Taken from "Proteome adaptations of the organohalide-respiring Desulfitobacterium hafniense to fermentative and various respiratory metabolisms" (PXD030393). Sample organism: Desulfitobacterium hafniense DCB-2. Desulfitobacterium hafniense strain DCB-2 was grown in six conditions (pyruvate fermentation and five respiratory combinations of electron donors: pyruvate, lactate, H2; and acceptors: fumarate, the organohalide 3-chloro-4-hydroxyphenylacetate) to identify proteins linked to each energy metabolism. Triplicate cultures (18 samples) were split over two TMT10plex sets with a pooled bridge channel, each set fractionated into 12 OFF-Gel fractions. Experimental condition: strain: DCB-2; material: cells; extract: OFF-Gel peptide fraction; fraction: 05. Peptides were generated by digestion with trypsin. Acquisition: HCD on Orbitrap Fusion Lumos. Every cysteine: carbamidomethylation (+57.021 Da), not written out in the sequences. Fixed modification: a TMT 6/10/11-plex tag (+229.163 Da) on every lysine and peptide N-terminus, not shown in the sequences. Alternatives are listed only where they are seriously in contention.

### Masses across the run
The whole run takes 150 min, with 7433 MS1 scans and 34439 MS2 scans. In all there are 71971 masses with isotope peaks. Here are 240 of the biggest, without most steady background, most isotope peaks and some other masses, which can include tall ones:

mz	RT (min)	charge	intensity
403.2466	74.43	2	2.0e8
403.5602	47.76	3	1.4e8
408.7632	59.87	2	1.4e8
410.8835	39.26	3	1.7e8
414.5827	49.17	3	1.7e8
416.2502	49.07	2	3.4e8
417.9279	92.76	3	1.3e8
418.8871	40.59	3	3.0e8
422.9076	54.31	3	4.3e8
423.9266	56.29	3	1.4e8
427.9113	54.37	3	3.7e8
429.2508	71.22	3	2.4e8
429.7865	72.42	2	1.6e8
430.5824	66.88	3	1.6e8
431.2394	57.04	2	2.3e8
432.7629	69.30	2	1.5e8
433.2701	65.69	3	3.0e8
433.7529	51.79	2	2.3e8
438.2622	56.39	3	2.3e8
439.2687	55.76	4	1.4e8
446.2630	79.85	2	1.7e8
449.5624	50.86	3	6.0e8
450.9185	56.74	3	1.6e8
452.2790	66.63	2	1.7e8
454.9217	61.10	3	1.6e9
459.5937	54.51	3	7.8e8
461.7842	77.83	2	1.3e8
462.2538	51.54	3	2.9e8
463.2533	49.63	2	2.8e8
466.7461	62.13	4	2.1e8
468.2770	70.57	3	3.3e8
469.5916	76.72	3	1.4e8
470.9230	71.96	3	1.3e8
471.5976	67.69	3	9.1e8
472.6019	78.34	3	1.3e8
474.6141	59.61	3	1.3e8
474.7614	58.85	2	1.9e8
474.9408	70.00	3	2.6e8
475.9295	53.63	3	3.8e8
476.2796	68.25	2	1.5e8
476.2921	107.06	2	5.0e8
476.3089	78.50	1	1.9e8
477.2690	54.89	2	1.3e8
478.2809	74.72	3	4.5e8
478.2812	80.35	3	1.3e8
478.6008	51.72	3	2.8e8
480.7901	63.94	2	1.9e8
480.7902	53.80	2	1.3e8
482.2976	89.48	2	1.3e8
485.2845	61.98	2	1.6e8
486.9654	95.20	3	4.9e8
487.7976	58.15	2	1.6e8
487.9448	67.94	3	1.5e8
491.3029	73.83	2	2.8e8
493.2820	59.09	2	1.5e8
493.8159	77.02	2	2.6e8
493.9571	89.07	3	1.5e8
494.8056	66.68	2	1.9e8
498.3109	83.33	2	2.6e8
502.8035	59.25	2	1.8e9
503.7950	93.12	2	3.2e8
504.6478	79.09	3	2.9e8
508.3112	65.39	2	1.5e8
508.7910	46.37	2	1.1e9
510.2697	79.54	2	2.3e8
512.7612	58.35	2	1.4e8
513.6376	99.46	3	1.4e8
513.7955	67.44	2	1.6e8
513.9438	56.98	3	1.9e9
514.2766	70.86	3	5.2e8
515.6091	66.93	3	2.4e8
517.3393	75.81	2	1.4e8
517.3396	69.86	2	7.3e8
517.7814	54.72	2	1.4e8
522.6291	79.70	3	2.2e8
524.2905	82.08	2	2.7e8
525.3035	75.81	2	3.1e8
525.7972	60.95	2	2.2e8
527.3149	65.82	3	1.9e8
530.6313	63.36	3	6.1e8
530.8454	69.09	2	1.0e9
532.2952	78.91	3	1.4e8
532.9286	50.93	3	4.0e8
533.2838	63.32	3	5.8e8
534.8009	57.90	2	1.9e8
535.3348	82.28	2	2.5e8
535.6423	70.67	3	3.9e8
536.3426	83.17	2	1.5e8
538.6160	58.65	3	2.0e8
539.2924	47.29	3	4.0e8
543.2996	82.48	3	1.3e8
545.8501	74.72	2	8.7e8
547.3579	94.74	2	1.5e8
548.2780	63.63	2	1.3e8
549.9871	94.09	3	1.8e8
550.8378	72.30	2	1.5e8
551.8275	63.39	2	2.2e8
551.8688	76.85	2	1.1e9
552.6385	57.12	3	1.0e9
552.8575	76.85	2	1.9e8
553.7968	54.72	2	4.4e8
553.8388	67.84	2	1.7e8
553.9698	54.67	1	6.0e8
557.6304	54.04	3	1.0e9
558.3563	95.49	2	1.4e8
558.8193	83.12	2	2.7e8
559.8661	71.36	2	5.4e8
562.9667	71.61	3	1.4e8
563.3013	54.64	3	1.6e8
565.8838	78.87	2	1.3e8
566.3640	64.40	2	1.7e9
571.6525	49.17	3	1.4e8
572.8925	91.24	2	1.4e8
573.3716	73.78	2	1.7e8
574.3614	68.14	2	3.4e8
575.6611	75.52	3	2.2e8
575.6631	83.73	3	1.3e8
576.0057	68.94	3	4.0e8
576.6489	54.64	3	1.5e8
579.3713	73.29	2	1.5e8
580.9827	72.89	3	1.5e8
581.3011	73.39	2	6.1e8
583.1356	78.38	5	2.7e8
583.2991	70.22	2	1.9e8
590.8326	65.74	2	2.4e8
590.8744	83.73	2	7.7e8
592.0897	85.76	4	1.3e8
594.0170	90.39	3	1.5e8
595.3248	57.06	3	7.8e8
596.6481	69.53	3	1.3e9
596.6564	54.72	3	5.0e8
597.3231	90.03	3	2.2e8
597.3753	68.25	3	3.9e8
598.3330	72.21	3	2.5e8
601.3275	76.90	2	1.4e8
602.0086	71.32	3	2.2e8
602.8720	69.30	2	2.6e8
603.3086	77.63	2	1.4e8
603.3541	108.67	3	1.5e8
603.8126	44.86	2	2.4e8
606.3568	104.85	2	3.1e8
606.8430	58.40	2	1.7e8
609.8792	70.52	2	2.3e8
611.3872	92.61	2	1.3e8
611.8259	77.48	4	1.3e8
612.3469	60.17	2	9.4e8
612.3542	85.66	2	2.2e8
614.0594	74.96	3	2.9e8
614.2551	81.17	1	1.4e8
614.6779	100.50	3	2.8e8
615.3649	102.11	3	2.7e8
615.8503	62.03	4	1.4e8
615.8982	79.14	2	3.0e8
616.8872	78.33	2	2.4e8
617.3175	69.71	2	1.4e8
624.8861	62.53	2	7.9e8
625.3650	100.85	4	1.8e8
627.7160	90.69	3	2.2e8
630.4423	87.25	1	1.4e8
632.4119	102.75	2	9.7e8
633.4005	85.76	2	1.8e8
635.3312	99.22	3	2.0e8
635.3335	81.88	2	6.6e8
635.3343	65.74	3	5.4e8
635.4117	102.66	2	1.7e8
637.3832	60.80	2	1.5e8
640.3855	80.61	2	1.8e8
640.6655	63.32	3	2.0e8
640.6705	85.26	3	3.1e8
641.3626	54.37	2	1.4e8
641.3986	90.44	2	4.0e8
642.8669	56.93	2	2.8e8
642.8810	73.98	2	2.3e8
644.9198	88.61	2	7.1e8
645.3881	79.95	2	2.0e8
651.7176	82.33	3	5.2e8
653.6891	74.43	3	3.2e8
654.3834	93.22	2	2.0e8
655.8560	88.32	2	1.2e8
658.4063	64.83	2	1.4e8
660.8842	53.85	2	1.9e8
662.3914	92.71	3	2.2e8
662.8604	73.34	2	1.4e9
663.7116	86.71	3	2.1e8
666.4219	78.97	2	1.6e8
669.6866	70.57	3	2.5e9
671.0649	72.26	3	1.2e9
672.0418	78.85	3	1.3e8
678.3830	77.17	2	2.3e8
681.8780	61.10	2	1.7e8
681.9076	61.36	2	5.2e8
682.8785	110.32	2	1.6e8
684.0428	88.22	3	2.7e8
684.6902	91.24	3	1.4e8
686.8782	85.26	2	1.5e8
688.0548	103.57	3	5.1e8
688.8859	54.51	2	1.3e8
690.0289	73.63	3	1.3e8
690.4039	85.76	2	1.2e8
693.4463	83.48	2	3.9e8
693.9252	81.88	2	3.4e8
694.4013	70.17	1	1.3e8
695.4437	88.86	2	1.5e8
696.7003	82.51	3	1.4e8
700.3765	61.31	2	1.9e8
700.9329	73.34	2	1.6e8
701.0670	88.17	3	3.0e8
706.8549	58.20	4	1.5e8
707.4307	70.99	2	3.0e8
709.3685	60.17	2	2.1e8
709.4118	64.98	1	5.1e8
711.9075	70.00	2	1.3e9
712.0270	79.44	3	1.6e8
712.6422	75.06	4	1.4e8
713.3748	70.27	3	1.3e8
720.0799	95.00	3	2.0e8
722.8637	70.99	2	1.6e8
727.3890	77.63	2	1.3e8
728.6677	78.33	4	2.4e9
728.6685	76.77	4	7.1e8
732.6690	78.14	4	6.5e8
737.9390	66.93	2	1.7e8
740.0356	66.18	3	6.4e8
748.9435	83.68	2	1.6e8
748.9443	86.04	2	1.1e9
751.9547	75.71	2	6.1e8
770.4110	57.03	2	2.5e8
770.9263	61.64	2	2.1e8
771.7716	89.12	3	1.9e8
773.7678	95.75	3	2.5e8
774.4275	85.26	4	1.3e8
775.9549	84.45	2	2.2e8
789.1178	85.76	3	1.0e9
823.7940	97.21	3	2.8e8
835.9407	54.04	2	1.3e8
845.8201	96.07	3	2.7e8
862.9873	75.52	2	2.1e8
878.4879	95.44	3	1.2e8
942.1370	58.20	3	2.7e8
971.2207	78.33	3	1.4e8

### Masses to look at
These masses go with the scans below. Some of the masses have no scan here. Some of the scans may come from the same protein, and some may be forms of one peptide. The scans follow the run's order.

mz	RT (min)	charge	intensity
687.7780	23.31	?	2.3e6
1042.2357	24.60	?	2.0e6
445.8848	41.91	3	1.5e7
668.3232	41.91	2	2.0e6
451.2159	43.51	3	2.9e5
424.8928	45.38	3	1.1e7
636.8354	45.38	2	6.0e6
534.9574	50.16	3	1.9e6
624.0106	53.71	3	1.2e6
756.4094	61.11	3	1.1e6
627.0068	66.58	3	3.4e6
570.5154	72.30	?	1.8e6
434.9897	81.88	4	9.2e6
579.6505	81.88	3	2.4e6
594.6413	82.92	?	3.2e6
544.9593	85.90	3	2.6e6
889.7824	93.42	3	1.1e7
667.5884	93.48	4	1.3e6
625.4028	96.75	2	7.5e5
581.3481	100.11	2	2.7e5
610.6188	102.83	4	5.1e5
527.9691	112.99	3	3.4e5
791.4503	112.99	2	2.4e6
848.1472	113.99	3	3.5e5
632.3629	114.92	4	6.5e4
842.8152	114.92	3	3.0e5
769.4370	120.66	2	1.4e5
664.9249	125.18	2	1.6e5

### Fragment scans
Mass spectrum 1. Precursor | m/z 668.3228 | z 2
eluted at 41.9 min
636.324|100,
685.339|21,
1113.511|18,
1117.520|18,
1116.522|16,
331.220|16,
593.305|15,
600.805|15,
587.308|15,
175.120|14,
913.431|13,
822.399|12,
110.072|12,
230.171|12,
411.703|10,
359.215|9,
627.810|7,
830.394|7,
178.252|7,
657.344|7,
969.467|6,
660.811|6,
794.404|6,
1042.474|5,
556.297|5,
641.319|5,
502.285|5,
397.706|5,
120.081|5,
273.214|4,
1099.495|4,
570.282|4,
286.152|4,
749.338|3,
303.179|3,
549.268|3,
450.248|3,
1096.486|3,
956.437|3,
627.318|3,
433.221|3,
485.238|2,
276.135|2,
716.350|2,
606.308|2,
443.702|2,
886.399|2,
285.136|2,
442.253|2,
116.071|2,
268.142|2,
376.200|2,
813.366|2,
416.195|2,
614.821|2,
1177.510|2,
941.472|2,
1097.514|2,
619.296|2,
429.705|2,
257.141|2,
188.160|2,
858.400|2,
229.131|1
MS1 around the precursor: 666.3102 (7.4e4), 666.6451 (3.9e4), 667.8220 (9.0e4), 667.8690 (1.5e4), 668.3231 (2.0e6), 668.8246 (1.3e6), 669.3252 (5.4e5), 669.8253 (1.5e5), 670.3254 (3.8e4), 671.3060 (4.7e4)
Fragment matches:
mz,ion
636.324,p-CH4SO++
685.339,b4-CH4SO+
331.220,a1+
587.308,y4+
175.120,y1+
913.431,y7-CH4SO+
822.399,b5-CH4SO+
110.072,immonium H
230.171,intact tag
359.215,b1+
830.394,y6+
969.467,b6-CH4SO+
556.297,b3-CH4SO+
120.081,immonium F
570.282,y4-NH3+
286.152,y2-NH3+
749.338,b4+
303.179,y2+
450.248,y3+
433.221,y3-NH3+
716.350,y5+
443.702,b5++
886.399,b5+
442.253,b2-CH4SO+
813.366,y6-NH3+
858.400,a5+
Suggested sequence: EM[Oxidation]NEHFQR
How sure: 99%

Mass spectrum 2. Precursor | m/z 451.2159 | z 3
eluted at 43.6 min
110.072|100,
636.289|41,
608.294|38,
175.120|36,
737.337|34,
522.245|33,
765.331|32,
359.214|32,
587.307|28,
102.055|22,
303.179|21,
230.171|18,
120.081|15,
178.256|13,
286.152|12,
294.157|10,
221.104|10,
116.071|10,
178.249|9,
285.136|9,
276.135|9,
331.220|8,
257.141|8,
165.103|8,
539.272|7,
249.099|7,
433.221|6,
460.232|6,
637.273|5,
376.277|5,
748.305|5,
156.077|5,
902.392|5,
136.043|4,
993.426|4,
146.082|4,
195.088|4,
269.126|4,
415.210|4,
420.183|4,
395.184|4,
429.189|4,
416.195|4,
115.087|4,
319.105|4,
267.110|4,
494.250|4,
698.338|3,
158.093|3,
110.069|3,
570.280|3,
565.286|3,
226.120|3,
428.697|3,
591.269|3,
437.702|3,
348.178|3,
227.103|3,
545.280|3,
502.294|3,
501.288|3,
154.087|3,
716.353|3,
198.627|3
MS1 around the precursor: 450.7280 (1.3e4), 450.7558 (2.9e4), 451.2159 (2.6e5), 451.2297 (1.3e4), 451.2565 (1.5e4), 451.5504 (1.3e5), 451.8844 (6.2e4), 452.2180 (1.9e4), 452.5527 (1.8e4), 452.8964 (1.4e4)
Against scan 1, the neutral mass is about 15.99 Da heavier. Recurring here: scan 1's b1+, y1+, y2+, y4+ and y5+. Shifted by that mass: that scan's b4+ to 765.331, b5+ to 902.392.
Fragment matches:
mz,ion
110.072,immonium H
636.289,b3+
608.294,a3+
175.120,y1+
737.337,a4+
522.245,b2+
765.331,b4+
359.214,b1+
587.307,y4+
102.055,immonium E
303.179,y2+
230.171,intact tag
120.081,immonium F
286.152,y2-NH3+
294.157,y4++
285.136,HF internal
276.135,FQ internal
331.220,a1+
257.141,HF-CO internal
249.099,EH-H2O internal
433.221,y3-NH3+
748.305,b4-NH3+
902.392,b5+
993.426,y7+
267.110,EH internal
494.250,a2+
698.338,y5-H2O+
158.093,y1-NH3+
570.280,y4-NH3+
716.353,y5+
Suggested sequence: EM[Dioxidation]NEHFQR
How sure: 90%

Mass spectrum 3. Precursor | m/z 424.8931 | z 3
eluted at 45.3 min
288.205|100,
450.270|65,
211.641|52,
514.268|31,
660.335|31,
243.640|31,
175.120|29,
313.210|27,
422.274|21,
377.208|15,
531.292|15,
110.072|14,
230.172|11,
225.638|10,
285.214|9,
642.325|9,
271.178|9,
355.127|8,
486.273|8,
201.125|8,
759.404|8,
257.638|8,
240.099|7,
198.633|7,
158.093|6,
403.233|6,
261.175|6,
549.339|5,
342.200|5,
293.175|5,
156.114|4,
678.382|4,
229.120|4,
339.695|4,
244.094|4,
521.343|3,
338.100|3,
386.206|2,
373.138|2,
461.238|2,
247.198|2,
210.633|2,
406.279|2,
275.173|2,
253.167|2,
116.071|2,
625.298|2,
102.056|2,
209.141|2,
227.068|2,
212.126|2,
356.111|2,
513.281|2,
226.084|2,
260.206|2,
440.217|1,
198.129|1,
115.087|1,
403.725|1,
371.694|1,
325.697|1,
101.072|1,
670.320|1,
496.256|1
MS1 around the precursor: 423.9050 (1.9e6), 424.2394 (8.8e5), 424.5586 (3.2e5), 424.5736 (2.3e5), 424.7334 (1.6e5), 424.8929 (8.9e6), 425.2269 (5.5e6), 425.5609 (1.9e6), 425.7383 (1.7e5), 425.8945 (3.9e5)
Fragment matches:
mz,ion
288.205,y2+
450.270,b2-CH4SO+
514.268,b2+
660.335,y5+
175.120,y1+
377.208,b1+
531.292,y4+
110.072,immonium H
230.172,intact tag
642.325,y5-H2O+
271.178,y2-NH3+
355.127,EQD-H2O internal
486.273,a2+
201.125,VE-CO internal
759.404,y6+
257.638,b2++
158.093,y1-NH3+
403.233,y3+
549.339,b3-CH4SO+
678.382,b4-CH4SO+
229.120,VE internal
244.094,QD internal
386.206,y3-NH3+
373.138,EQD internal
102.056,immonium E
513.281,y4-H2O+
371.694,b4++
101.072,immonium Q
496.256,b2-H2O+
Suggested sequence: M[Oxidation]HVEQDIR
How sure: 99%

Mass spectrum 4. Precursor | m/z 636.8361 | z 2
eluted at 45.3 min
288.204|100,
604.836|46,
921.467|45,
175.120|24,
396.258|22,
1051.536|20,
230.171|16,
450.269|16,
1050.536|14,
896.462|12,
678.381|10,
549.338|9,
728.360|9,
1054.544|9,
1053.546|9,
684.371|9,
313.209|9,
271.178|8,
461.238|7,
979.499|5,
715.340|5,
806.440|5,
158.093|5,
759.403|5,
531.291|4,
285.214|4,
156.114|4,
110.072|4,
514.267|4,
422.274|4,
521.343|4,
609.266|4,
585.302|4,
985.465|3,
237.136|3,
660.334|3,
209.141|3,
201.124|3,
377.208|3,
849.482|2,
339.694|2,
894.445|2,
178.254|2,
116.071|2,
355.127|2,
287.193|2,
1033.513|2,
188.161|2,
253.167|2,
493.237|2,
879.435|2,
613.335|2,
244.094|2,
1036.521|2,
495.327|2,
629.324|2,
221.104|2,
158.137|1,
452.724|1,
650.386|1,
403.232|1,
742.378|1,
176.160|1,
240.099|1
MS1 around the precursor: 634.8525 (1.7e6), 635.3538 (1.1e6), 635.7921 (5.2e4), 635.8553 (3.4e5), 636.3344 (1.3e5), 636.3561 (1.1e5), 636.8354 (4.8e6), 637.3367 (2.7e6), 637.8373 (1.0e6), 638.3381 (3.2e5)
Same neutral mass as scan 3, in a different charge state and at about the same time. Shared peaks include that scan's b1+, b2+, y1+, y2+, y3+, y4+, y5+ and y6+.
Fragment matches:
mz,ion
288.204,y2+
604.836,p-CH4SO++
921.467,b6-CH4SO+
175.120,y1+
230.171,intact tag
450.269,b2-CH4SO+
896.462,y7+
678.381,b4-CH4SO+
549.338,b3-CH4SO+
271.178,y2-NH3+
806.440,b5-CH4SO+
158.093,y1-NH3+
759.403,y6+
531.291,y4+
110.072,immonium H
514.267,b2+
985.465,b6+
660.334,y5+
377.208,b1+
493.237,b6++
879.435,y7-NH3+
613.335,b3+
403.232,y3+
742.378,b4+
Suggested sequence: M[Oxidation]HVEQDIR
How sure: 99%

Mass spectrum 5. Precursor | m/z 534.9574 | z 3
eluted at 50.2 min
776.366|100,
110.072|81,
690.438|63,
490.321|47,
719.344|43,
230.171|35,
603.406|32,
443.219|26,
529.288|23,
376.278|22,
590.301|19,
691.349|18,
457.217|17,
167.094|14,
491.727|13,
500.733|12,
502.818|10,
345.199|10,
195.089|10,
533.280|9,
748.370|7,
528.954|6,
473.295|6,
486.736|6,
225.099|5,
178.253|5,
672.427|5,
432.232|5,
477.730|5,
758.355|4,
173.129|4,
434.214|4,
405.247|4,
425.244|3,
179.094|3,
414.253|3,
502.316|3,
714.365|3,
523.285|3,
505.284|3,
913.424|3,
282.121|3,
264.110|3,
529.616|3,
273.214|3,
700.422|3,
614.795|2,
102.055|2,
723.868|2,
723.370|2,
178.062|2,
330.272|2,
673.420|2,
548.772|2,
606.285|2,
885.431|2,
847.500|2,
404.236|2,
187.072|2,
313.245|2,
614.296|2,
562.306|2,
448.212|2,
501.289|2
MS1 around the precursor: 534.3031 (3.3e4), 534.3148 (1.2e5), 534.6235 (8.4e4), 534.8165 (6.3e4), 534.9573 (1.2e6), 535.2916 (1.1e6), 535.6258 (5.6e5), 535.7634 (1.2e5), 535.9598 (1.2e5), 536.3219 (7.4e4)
Fragment matches:
mz,ion
776.366,b6+
110.072,immonium H
690.438,y4+
490.321,y2+
719.344,b5+
230.171,intact tag
603.406,y3+
376.278,y1+
590.301,b4+
691.349,a5+
457.217,b7++
167.094,GH-CO internal
491.727,b8-H2O++
500.733,b8++
345.199,b1+
195.089,GH internal
533.280,b3+
748.370,a6+
528.954,p-H2O+++
473.295,y2-NH3+
225.099,HS internal
672.427,y4-H2O+
432.232,b2+
758.355,b6-H2O+
405.247,y5-H2O++
414.253,y5++
505.284,a3+
913.424,b7+
282.121,GHS internal
264.110,GHS-H2O internal
614.795,b10++ isotope
102.055,immonium E
885.431,a7+
404.236,a2+
187.072,GE internal
614.296,b10++
562.306,a4+
448.212,b7-H2O++
Suggested sequence: DSTGEGHSLNK
How sure: 99%

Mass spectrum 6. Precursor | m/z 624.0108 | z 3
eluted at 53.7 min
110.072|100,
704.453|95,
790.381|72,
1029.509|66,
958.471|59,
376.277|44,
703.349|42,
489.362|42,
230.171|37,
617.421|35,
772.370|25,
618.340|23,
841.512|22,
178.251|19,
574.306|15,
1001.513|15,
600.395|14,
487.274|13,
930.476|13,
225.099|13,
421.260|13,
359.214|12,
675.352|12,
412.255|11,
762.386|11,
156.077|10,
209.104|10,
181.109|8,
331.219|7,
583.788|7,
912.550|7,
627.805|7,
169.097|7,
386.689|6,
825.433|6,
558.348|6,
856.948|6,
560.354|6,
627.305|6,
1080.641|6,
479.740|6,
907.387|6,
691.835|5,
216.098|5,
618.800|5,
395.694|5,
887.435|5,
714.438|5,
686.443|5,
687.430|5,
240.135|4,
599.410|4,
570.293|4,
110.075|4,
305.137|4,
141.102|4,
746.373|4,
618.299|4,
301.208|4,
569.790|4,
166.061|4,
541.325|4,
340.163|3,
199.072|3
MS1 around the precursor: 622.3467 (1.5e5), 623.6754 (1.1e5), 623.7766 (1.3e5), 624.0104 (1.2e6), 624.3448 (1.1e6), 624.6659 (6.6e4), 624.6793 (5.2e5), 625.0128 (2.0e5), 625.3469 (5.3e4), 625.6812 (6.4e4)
Fragment matches:
mz,ion
110.072,immonium H
704.453,y4+
790.381,b5+
1029.509,b8+
958.471,b7+
376.277,y1+
703.349,b4+
489.362,y2+
230.171,intact tag
617.421,y3+
772.370,b5-H2O+
618.340,p-NH3+++
841.512,y5+
574.306,b3+
1001.513,a8+
600.395,y3-NH3+
487.274,b2+
930.476,a7+
225.099,HS internal
421.260,y5++
359.214,b1+
675.352,a4+
412.255,y5-H2O++
762.386,a5+
209.104,AH internal
181.109,AH-CO internal
331.219,a1+
583.788,b9++
912.550,y6+
627.805,b10++ isotope
169.097,PA internal
627.305,b10++
1080.641,y8+
216.098,QS internal
618.800,b10-H2O++ isotope
887.435,b6+
686.443,y4-H2O+
687.430,y4-NH3+
240.135,PAA internal
599.410,y3-H2O+
141.102,PA-CO internal
618.299,b10-H2O++
Suggested sequence: EQSESPAAHSQLK
How sure: 99%

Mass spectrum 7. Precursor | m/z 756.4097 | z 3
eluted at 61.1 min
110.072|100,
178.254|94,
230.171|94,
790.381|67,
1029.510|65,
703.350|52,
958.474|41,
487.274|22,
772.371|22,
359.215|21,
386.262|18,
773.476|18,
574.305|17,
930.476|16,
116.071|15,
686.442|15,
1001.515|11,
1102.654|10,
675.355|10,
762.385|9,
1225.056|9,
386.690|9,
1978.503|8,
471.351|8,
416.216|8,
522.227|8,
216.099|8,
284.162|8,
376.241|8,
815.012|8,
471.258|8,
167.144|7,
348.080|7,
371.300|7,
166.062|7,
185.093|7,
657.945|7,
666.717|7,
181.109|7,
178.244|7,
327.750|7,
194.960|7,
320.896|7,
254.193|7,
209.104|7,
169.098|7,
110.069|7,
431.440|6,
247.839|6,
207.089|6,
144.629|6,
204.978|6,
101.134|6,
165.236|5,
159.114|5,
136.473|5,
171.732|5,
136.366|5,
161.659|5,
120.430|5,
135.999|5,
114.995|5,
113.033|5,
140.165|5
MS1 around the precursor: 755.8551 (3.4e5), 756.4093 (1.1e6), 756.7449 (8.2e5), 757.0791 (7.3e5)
Against scan 6, the neutral mass is about 397.20 Da heavier. Recurring here: scan 6's b1+, b2+, b3+, b4+, b5+, b7+ and b8+. Shifted by that mass: scan 6's y1+ to 773.476 (y5+ here).
Fragment matches:
mz,ion
110.072,immonium H
230.171,intact tag
790.381,b5+
1029.510,b8+
703.350,b4+
958.474,b7+
487.274,b2+
772.371,b5-H2O+
359.215,b1+
773.476,y5+
574.305,b3+
930.476,a7+
686.442,SQLK internal
1001.515,a8+
675.355,a4+
762.385,a5+
471.351,LK internal
416.216,y4+
216.099,QS internal
284.162,PSV internal
185.093,SP internal
181.109,AH-CO internal
209.104,AH internal
169.098,PA internal
Suggested sequence: EQSESPAAHSQLKPSVN
How sure: 99%

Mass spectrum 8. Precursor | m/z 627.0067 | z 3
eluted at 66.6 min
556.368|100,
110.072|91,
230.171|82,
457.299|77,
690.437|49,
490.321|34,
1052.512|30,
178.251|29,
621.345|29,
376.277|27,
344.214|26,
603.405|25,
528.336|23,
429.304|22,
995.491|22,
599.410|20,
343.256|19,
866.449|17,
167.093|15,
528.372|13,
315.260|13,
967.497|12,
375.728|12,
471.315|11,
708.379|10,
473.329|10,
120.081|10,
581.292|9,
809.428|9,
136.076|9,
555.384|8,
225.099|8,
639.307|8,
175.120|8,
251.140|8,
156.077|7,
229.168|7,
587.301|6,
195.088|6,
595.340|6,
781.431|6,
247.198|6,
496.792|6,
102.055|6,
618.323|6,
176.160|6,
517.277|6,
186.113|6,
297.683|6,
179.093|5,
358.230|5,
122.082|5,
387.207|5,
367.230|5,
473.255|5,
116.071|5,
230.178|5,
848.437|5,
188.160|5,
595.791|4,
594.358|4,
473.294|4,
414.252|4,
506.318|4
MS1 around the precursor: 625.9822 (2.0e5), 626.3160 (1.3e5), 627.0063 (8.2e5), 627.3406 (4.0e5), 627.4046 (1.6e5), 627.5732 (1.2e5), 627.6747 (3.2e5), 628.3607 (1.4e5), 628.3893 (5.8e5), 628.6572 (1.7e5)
Compared with scan 5, the neutral mass is about 276.15 Da heavier. Recurring here: scan 5's y1+, y2+, y3+, y4+ and y5++. Moved by the same mass: scan 5's b1+ to 621.345 (b3+ here), b2+ to 708.379 (b4+ here), b3+ to 809.428 (b5+ here), b4+ to 866.449 (b6+ here), b5+ to 995.491 (b7+ here).
Fragment matches:
mz,ion
110.072,immonium H
230.171,intact tag
690.437,y4+
490.321,y2+
1052.512,b8+
621.345,b3+
376.277,y1+
603.405,y3+
995.491,b7+
343.256,b1+
866.449,b6+
315.260,a1+
967.497,a7+
708.379,b4+
809.428,b5+
136.076,immonium Y
781.431,a5+
102.055,immonium E
848.437,b6-H2O+
473.294,y2-NH3+
414.252,y5++
506.318,b2+
Suggested sequence: IYDSTGEGHSLNK
How sure: 99%

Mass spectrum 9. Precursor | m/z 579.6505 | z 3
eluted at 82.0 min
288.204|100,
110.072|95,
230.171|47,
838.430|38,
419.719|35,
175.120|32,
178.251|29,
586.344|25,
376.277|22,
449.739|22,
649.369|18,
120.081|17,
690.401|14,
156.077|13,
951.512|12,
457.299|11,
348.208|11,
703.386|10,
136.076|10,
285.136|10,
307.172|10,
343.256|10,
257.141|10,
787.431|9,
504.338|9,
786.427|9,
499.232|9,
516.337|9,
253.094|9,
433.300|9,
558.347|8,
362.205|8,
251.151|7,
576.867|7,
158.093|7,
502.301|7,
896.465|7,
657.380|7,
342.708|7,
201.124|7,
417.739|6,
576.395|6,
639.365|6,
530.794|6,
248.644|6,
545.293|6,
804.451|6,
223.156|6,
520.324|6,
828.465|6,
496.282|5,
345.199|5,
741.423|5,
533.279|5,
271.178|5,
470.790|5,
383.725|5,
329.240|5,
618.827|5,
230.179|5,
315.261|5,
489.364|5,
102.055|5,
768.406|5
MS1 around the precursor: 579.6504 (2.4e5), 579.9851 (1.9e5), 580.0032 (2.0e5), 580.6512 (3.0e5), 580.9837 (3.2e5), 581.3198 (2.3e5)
Fragment matches:
mz,ion
288.204,y2+
110.072,immonium H
230.171,intact tag
838.430,b5+
419.719,b5++
175.120,y1+
586.344,b3+
649.369,y5+
120.081,immonium F
951.512,b6+
457.299,b2+
285.136,HF internal
343.256,b1+
257.141,HF-CO internal
786.427,y6+
499.232,HFVD internal
253.094,HD internal
558.347,a3+
362.205,b4++
251.151,LH internal
158.093,y1-NH3+
502.301,y4+
223.156,LH-CO internal
271.178,y2-NH3+
315.261,a1+
102.055,immonium E
Suggested sequence: LNEHDLHFVDIR
How sure: 99%
Probable second peptide in the scan: SESLGHQEFGIFR [z=3] - b3+ 533.279, y5+ 639.365, b5+ 703.386, y6+ 768.406, y7+ 896.465

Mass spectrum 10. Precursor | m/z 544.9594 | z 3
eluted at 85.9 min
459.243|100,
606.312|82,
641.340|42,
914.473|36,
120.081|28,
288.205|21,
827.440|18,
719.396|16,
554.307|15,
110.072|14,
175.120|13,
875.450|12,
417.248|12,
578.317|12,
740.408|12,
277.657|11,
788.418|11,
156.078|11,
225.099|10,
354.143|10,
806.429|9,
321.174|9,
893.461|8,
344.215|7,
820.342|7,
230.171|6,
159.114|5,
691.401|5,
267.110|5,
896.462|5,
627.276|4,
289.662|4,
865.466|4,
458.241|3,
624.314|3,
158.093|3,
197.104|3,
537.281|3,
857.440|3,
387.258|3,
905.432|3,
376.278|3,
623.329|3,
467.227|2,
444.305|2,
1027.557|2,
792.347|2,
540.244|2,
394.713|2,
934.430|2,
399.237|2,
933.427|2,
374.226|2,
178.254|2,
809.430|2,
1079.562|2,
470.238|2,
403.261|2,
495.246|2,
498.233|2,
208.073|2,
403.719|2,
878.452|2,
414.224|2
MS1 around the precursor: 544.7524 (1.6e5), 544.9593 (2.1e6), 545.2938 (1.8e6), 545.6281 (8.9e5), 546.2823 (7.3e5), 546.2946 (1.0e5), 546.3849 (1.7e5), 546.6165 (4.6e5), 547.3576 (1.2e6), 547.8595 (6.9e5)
Fragment matches:
mz,ion
459.243,b2+
606.312,b3+
641.340,y5+
914.473,y8+
120.081,immonium F
288.205,y2+
827.440,y7+
719.396,b4+
554.307,y4+
110.072,immonium H
175.120,y1+
875.450,b6-H2O+
417.248,y3+
578.317,a3+
740.408,y6+
277.657,y4++
788.418,b5-H2O+
225.099,SH internal
354.143,SHE internal
806.429,b5+
321.174,y5++
893.461,b6+
344.215,b1+
230.171,intact tag
691.401,a4+
267.110,HE internal
896.462,y8-H2O+
865.466,a6+
624.314,y5-NH3+
158.093,y1-NH3+
197.104,SH-CO internal
537.281,y4-NH3+
623.329,y5-H2O+
467.227,SHEL internal
1027.557,y9+
399.237,y3-H2O+
809.430,y7-H2O+
1079.562,b8+
414.224,y7++
Suggested sequence: NDFISSVSHELR
How sure: 99%

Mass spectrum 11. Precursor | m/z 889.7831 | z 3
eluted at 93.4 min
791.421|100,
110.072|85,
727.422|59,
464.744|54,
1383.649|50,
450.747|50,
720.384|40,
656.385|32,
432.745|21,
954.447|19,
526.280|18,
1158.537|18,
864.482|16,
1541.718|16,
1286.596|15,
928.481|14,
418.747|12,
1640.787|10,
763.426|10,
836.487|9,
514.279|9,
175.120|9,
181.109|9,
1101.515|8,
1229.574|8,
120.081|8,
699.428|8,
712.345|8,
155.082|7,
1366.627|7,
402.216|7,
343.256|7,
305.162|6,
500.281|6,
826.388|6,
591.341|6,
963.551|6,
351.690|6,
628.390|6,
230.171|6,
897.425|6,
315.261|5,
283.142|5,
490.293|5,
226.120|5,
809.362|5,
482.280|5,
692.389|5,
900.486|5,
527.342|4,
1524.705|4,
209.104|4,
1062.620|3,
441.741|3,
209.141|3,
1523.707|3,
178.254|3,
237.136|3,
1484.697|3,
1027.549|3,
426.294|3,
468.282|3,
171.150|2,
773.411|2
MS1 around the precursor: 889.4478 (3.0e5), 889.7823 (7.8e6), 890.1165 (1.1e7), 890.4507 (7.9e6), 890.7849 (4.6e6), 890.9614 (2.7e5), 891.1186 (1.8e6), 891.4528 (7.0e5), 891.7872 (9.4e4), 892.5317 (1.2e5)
Fragment matches:
mz,ion
791.421,b5+
110.072,immonium H
727.422,b5-CH4SO+
464.744,b6++
1383.649,y14+
720.384,b4+
656.385,b4-CH4SO+
954.447,y9+
526.280,y4+
1158.537,y11+
864.482,b6-CH4SO+
1541.718,y16+
1286.596,y13+
928.481,b6+
1640.787,y17+
763.426,a5+
514.279,b7++
175.120,y1+
181.109,AH-CO internal
1101.515,y10+
1229.574,y12+
120.081,immonium F
712.345,y6+
155.082,PG internal
1366.627,y14-NH3+
343.256,b1+
305.162,y2-NH3+
826.388,y7+
591.341,b3+
963.551,b7-CH4SO+
230.171,intact tag
897.425,y8+
315.261,a1+
283.142,PGAG internal
490.293,b2+
226.120,PGA internal
809.362,y7-NH3+
692.389,a4+
900.486,a6+
527.342,b3-CH4SO+
1524.705,y16-NH3+
209.104,AH internal
1062.620,b8-CH4SO+
209.141,HV-CO internal
1523.707,y16-H2O+
237.136,HV internal
1484.697,y15+
1027.549,b7+
426.294,b2-CH4SO+
773.411,b5-H2O+
Suggested sequence: LM[Oxidation]TEAHVVGTPGAGFGANGEGFFR
How sure: 99%

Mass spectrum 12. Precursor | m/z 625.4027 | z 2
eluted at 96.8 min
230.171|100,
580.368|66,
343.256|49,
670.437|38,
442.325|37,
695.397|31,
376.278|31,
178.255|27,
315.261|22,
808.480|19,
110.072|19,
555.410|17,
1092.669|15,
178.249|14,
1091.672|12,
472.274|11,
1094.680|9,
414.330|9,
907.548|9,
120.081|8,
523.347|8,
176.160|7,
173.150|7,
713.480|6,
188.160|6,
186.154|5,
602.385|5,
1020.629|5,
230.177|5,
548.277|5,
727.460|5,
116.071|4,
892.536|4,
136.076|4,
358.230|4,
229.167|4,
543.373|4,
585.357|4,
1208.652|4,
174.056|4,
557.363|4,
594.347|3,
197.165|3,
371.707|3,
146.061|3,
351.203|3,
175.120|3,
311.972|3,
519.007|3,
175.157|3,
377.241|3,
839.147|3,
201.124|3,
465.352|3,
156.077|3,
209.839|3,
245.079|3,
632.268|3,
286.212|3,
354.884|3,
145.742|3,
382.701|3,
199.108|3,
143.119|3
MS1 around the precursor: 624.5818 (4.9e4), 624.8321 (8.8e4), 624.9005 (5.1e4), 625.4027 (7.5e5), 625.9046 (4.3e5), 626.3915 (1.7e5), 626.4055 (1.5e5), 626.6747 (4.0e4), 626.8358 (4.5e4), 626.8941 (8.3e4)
Fragment matches:
mz,ion
230.171,intact tag
580.368,y3+
343.256,b1+
670.437,b4+
442.325,b2+
695.397,y4+
376.278,y1+
315.261,a1+
808.480,y5+
555.410,b3+
414.330,a2+
907.548,y6+
120.081,immonium F
523.347,y2+
727.460,b5+
Suggested sequence: LVLN[Deamidated]GFK
How sure: 99%

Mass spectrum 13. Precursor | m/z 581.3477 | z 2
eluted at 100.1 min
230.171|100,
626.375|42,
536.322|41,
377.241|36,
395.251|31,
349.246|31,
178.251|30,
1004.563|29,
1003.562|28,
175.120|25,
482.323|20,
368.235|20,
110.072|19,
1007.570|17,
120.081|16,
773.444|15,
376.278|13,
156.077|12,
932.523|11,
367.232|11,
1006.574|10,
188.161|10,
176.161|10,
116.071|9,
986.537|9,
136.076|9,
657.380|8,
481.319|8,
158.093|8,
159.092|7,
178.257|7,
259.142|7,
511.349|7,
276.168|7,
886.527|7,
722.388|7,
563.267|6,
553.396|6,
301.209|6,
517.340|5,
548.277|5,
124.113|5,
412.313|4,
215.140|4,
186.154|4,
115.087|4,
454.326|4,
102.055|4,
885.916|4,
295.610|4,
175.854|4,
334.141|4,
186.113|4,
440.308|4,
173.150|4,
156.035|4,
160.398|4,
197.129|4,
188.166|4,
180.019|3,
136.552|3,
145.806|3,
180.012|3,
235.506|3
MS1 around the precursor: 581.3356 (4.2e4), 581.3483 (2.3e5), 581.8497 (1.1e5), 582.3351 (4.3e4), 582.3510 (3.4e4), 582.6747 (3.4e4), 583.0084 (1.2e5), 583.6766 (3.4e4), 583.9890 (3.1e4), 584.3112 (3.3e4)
Fragment matches:
mz,ion
230.171,intact tag
626.375,b4+
536.322,y4+
175.120,y1+
120.081,immonium F
773.444,b5+
158.093,y1-NH3+
259.142,y2-NH3+
511.349,b3+
276.168,y2+
886.527,b6+
722.388,y6+
412.313,a2+
334.141,ADF internal
440.308,b2+
Suggested sequence: PIADFLTR
How sure: 99%

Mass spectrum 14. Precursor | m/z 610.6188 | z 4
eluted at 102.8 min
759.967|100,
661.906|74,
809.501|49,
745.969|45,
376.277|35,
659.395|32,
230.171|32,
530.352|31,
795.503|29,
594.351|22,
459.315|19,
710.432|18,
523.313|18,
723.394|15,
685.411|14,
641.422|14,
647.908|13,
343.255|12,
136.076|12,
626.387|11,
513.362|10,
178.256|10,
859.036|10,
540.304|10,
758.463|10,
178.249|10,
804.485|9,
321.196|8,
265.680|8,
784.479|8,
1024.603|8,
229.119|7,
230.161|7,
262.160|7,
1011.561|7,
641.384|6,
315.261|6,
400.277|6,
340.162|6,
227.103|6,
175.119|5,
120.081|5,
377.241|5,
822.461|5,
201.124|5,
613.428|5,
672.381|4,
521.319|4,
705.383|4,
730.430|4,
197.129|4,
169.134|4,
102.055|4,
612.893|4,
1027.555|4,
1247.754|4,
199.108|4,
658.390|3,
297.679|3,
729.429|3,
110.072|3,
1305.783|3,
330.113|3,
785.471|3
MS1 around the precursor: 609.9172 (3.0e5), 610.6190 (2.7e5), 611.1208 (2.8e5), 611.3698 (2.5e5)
Fragment matches:
mz,ion
759.967,b13++
661.906,b11++
809.501,b14++
376.277,y1+
659.395,y4-CH4SO+
230.171,intact tag
530.352,y3-CH4SO+
594.351,y3+
459.315,y2-CH4SO+
710.432,b12++
523.313,y2+
723.394,y4+
685.411,b5+
343.255,b1+
626.387,b10++
513.362,b3+
859.036,b15++
758.463,y5-CH4SO+
265.680,y3-CH4SO++
784.479,b6+
1024.603,b8-NH3+
229.119,VE internal
230.161,y2-CH4SO++
262.160,y2++
315.261,a1+
400.277,b2+
822.461,y5+
201.124,VT internal
521.319,b8++
705.383,y4-H2O+
197.129,PV internal
169.134,PV-CO internal
102.055,immonium E
297.679,y3++
1305.783,b11-NH3+
Suggested sequence: LGIGDVTRPLAPVVVEAM[Oxidation]K
How sure: 99%

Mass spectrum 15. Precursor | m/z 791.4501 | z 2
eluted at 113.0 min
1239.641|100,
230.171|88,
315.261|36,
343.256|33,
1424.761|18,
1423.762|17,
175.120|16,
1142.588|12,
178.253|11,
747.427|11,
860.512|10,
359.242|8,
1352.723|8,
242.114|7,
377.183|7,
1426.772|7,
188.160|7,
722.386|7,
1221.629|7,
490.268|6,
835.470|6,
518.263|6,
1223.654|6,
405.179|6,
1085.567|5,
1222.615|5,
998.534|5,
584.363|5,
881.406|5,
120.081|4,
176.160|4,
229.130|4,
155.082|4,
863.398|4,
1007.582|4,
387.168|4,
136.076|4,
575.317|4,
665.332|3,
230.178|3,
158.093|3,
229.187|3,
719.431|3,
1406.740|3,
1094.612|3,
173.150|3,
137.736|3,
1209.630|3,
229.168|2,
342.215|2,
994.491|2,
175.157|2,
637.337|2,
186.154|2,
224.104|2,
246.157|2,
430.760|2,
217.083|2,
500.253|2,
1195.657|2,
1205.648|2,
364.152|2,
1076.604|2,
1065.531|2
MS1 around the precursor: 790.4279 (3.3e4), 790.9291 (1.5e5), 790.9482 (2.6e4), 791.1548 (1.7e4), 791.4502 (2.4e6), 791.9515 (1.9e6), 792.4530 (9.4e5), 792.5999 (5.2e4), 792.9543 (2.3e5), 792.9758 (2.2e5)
Fragment matches:
mz,ion
1239.641,y11+
230.171,intact tag
315.261,a1+
343.256,b1+
175.120,y1+
1142.588,y10+
747.427,b5+
860.512,b6+
359.242,y3+
242.114,PGS internal
722.386,y6+
1221.629,y11-H2O+
835.470,y7+
518.263,PGSYL internal
1223.654,b9+
405.179,PGSY internal
1085.567,y9+
1222.615,y11-NH3+
998.534,y8+
584.363,b4+
120.081,immonium F
229.130,y2-NH3+
155.082,PG internal
1007.582,b7+
136.076,immonium Y
575.317,y5+
665.332,PGSYLF internal
158.093,y1-NH3+
719.431,a5+
1094.612,b8+
342.215,y3-NH3+
224.104,PGS-H2O internal
246.157,y2+
217.083,SE internal
1195.657,a9+
1205.648,b9-H2O+
364.152,FSE internal
1076.604,b8-H2O+
Suggested sequence: LPGSYLFSEIAR
How sure: 99%

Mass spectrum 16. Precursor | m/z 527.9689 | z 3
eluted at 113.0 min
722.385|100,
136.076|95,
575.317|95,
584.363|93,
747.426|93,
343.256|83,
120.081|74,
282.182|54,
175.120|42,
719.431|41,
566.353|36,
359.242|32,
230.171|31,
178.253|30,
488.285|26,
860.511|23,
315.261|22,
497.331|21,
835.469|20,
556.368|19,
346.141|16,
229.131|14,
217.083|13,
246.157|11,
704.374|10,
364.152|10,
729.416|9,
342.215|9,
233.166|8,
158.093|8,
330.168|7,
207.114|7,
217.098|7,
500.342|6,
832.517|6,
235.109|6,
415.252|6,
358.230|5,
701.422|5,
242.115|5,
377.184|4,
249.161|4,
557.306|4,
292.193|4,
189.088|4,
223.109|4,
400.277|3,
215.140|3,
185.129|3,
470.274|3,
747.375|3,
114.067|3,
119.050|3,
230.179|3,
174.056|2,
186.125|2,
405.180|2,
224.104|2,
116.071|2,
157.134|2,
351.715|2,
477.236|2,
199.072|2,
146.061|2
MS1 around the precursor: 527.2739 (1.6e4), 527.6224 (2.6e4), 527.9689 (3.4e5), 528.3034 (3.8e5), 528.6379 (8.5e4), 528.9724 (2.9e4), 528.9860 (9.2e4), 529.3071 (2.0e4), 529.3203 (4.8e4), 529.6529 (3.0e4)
Same neutral mass as scan 15, at another charge and at about the same time. Recurring here: scan 15's b5+, b6+, y1+, y2+, y3+, y5+, y6+ and y7+.
Fragment matches:
mz,ion
722.385,y6+
136.076,immonium Y
575.317,y5+
584.363,b4+
747.426,b5+
343.256,b1+
120.081,immonium F
175.120,y1+
719.431,a5+
566.353,b4-H2O+
359.242,y3+
230.171,intact tag
488.285,y4+
860.511,b6+
315.261,a1+
497.331,b3+
835.469,y7+
556.368,a4+
346.141,FSE-H2O internal
229.131,y2-NH3+
217.083,SE internal
246.157,y2+
704.374,y6-H2O+
364.152,FSE internal
729.416,b5-H2O+
342.215,y3-NH3+
158.093,y1-NH3+
330.168,SEI internal
207.114,FS-CO internal
217.098,FS-H2O internal
832.517,a6+
235.109,FS internal
242.115,PGS internal
557.306,y5-H2O+
189.088,SE-CO internal
185.129,IA internal
470.274,y4-H2O+
405.180,PGSY internal
224.104,PGS-H2O internal
157.134,IA-CO internal
477.236,LFSE internal
199.072,SE-H2O internal
Suggested sequence: LPGSYLFSEIAR
How sure: 99%

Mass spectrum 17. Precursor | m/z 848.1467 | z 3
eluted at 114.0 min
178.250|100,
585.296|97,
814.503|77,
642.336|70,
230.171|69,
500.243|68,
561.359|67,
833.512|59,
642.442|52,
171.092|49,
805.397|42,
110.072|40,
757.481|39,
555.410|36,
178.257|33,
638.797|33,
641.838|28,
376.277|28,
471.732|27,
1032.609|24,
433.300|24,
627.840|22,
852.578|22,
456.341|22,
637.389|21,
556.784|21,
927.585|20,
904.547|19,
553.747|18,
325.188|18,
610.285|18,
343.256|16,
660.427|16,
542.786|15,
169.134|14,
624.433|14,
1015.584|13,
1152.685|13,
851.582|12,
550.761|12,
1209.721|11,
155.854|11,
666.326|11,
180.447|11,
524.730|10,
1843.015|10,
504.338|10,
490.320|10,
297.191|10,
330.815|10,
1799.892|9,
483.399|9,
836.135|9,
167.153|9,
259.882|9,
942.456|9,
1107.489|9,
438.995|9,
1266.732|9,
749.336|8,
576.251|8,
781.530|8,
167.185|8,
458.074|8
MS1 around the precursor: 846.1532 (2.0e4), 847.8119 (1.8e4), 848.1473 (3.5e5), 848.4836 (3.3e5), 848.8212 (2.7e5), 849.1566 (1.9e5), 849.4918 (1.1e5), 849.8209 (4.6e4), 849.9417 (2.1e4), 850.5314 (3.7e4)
Fragment matches:
mz,ion
814.503,y7+
230.171,intact tag
561.359,y4+
110.072,immonium H
757.481,y6+
638.797,b9++
376.277,y1+
433.300,y2+
927.585,y8+
553.747,b7++
325.188,PVGA internal
610.285,b8++
660.427,y5+
504.338,y3+
Suggested sequence: CLDDYH[Oxidation]GLGLILIGPVGAGK
How sure: 25%

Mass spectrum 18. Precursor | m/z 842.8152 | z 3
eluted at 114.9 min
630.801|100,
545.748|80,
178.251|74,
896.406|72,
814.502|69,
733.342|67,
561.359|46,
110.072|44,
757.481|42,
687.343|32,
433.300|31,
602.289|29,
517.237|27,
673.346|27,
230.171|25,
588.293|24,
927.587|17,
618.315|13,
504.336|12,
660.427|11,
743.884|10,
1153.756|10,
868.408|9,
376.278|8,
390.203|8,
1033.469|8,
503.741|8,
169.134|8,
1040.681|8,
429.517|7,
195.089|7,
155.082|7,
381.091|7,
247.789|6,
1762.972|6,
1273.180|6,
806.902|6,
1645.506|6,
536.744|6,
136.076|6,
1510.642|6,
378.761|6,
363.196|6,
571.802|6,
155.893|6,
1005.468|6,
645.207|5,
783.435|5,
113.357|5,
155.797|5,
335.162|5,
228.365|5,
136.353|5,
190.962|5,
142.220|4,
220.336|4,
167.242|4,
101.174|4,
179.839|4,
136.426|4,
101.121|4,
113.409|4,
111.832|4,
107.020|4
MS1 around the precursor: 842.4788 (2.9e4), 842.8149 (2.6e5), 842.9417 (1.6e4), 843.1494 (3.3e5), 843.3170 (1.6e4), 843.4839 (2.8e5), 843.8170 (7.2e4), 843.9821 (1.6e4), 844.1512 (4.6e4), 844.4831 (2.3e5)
Fragment matches:
mz,ion
630.801,b9++
545.748,b7++
896.406,b5+
814.502,y7+
733.342,b4+
561.359,y4+
110.072,immonium H
757.481,y6+
687.343,b10++
433.300,y2+
602.289,b8++
517.237,b6++
230.171,intact tag
927.587,y8+
618.315,b3+
504.336,y3+
660.427,y5+
743.884,b11++
1153.756,y10+
868.408,a5+
376.278,y1+
390.203,b1+
1033.469,b6+
1040.681,y9+
195.089,HG internal
155.082,GP internal
536.744,b7-H2O++
136.076,immonium Y
1005.468,a6+
Suggested sequence: CLDDYHGLGLILIGPVGAGK
How sure: 99%

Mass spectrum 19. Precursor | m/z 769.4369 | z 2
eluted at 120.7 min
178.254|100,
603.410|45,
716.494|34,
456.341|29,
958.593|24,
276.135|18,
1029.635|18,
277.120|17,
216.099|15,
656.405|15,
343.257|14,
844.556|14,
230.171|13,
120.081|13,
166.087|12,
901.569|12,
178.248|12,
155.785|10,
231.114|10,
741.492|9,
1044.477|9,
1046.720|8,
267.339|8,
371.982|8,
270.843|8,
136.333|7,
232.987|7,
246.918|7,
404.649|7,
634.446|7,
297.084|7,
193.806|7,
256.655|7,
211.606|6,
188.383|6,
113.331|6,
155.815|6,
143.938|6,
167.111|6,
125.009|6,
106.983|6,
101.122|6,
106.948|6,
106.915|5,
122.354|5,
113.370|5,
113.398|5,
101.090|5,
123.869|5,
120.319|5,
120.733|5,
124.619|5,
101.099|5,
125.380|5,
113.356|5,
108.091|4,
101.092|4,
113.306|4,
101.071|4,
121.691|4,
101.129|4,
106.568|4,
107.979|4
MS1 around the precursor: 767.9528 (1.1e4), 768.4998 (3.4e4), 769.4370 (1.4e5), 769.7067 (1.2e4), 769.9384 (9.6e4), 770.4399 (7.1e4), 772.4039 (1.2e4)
Fragment matches:
mz,ion
603.410,b3+
716.494,b4+
456.341,b2+
958.593,b7+
276.135,y2-H2O+
1029.635,b8+
277.120,y2-NH3+
216.099,GAS internal
343.257,b1+
844.556,b5+
230.171,intact tag
120.081,immonium F
166.087,y1+
901.569,b6+
101.071,immonium Q
Suggested sequence: ILFLQGGASQQF
How sure: 99%

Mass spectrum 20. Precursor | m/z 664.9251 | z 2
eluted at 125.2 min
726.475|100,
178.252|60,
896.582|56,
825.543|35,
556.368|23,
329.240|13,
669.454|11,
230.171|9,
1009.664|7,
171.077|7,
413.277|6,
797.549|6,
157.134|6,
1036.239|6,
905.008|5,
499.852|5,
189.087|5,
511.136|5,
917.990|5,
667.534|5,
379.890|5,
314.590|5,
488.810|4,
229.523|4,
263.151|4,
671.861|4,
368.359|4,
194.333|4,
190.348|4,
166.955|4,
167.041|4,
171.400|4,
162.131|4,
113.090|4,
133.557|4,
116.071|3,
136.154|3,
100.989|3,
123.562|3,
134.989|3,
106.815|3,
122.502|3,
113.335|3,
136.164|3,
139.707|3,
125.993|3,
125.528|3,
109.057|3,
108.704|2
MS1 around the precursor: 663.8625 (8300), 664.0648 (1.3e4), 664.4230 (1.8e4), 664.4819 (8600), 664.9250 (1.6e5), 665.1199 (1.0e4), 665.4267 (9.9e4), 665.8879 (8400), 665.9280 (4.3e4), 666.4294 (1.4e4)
Fragment matches:
mz,ion
726.475,b6+
896.582,b8+
825.543,b7+
556.368,b4+
329.240,b1+
669.454,b5+
230.171,intact tag
1009.664,b9+
797.549,a7+
189.087,y2-H2O+
Suggested sequence: VLGGLGVAILST
How sure: 99%

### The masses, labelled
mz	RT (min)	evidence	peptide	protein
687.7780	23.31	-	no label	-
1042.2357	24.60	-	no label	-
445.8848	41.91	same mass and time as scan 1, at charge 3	EM[Oxidation]NEHFQR	t-SNARE coiled-coil homology domain-containing protein (B8FRE1)
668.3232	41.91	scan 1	EM[Oxidation]NEHFQR	t-SNARE coiled-coil homology domain-containing protein (B8FRE1)
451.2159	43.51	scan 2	EM[Dioxidation]NEHFQR	t-SNARE coiled-coil homology domain-containing protein (B8FRE1)
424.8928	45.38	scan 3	M[Oxidation]HVEQDIR	IstB domain protein ATP-binding protein (B8FX90)
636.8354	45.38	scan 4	M[Oxidation]HVEQDIR	IstB domain protein ATP-binding protein (B8FX90)
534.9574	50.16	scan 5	DSTGEGHSLNK	dapL
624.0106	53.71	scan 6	EQSESPAAHSQLK	IstB domain protein ATP-binding protein (B8FX90)
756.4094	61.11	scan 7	EQSESPAAHSQLKPSVN	IstB domain protein ATP-binding protein (B8FX90)
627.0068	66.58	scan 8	IYDSTGEGHSLNK	dapL
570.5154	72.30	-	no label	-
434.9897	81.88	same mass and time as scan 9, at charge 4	LNEHDLHFVDIR	t-SNARE coiled-coil homology domain-containing protein (B8FRE1)
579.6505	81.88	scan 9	LNEHDLHFVDIR	t-SNARE coiled-coil homology domain-containing protein (B8FRE1)
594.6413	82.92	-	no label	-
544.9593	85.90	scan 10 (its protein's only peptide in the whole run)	NDFISSVSHELR	histidine kinase (B8FSL7) (rests on one peptide)
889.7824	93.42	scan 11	LM[Oxidation]TEAHVVGTPGAGFGANGEGFFR	dapL
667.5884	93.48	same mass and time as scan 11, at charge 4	LM[Oxidation]TEAHVVGTPGAGFGANGEGFFR	dapL
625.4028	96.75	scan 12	LVLN[Deamidated]GFK	t-SNARE coiled-coil homology domain-containing protein (B8FRE1)
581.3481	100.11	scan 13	PIADFLTR	rpsH
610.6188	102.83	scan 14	LGIGDVTRPLAPVVVEAM[Oxidation]K	dapL
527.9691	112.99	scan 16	LPGSYLFSEIAR	dapL
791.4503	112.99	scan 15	LPGSYLFSEIAR	dapL
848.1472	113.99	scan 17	CLDDYH[Oxidation]GLGLILIGPVGAGK (only a guess)	IstB domain protein ATP-binding protein (B8FX90), if the peptide is right
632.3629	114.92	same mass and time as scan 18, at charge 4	CLDDYHGLGLILIGPVGAGK	IstB domain protein ATP-binding protein (B8FX90)
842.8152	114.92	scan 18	CLDDYHGLGLILIGPVGAGK	IstB domain protein ATP-binding protein (B8FX90)
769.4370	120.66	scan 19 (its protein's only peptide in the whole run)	ILFLQGGASQQF	serC (rests on one peptide)
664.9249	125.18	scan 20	VLGGLGVAILST	rpsH

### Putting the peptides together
- Scans 1, 2, 9 and 12: 3 peptides of t-SNARE coiled-coil homology domain-containing protein (Dhaf_2019, B8FRE1). These scans cover residues 9-23 and 42-53 of its 105 residues.
- Scans 3, 4, 6, 7 and 18: 4 peptides of IstB domain protein ATP-binding protein (Dhaf_2785, B8FX90). These scans cover residues 21-37, 119-138 and 255-262 of its 275 residues. Scan 17 may belong here too.
- Scans 5, 8, 11, 14, 15 and 16: 5 peptides of LL-diaminopimelate aminotransferase (dapL, Q18T09). These scans cover residues 11-22, 39-57, 270-282 and 366-389 of its 411 residues.
- Scans 13 and 20: 2 peptides of Small ribosomal subunit protein uS8 (rpsH, B8G1Y0). These scans cover residues 6-13 and 97-108 of its 132 residues.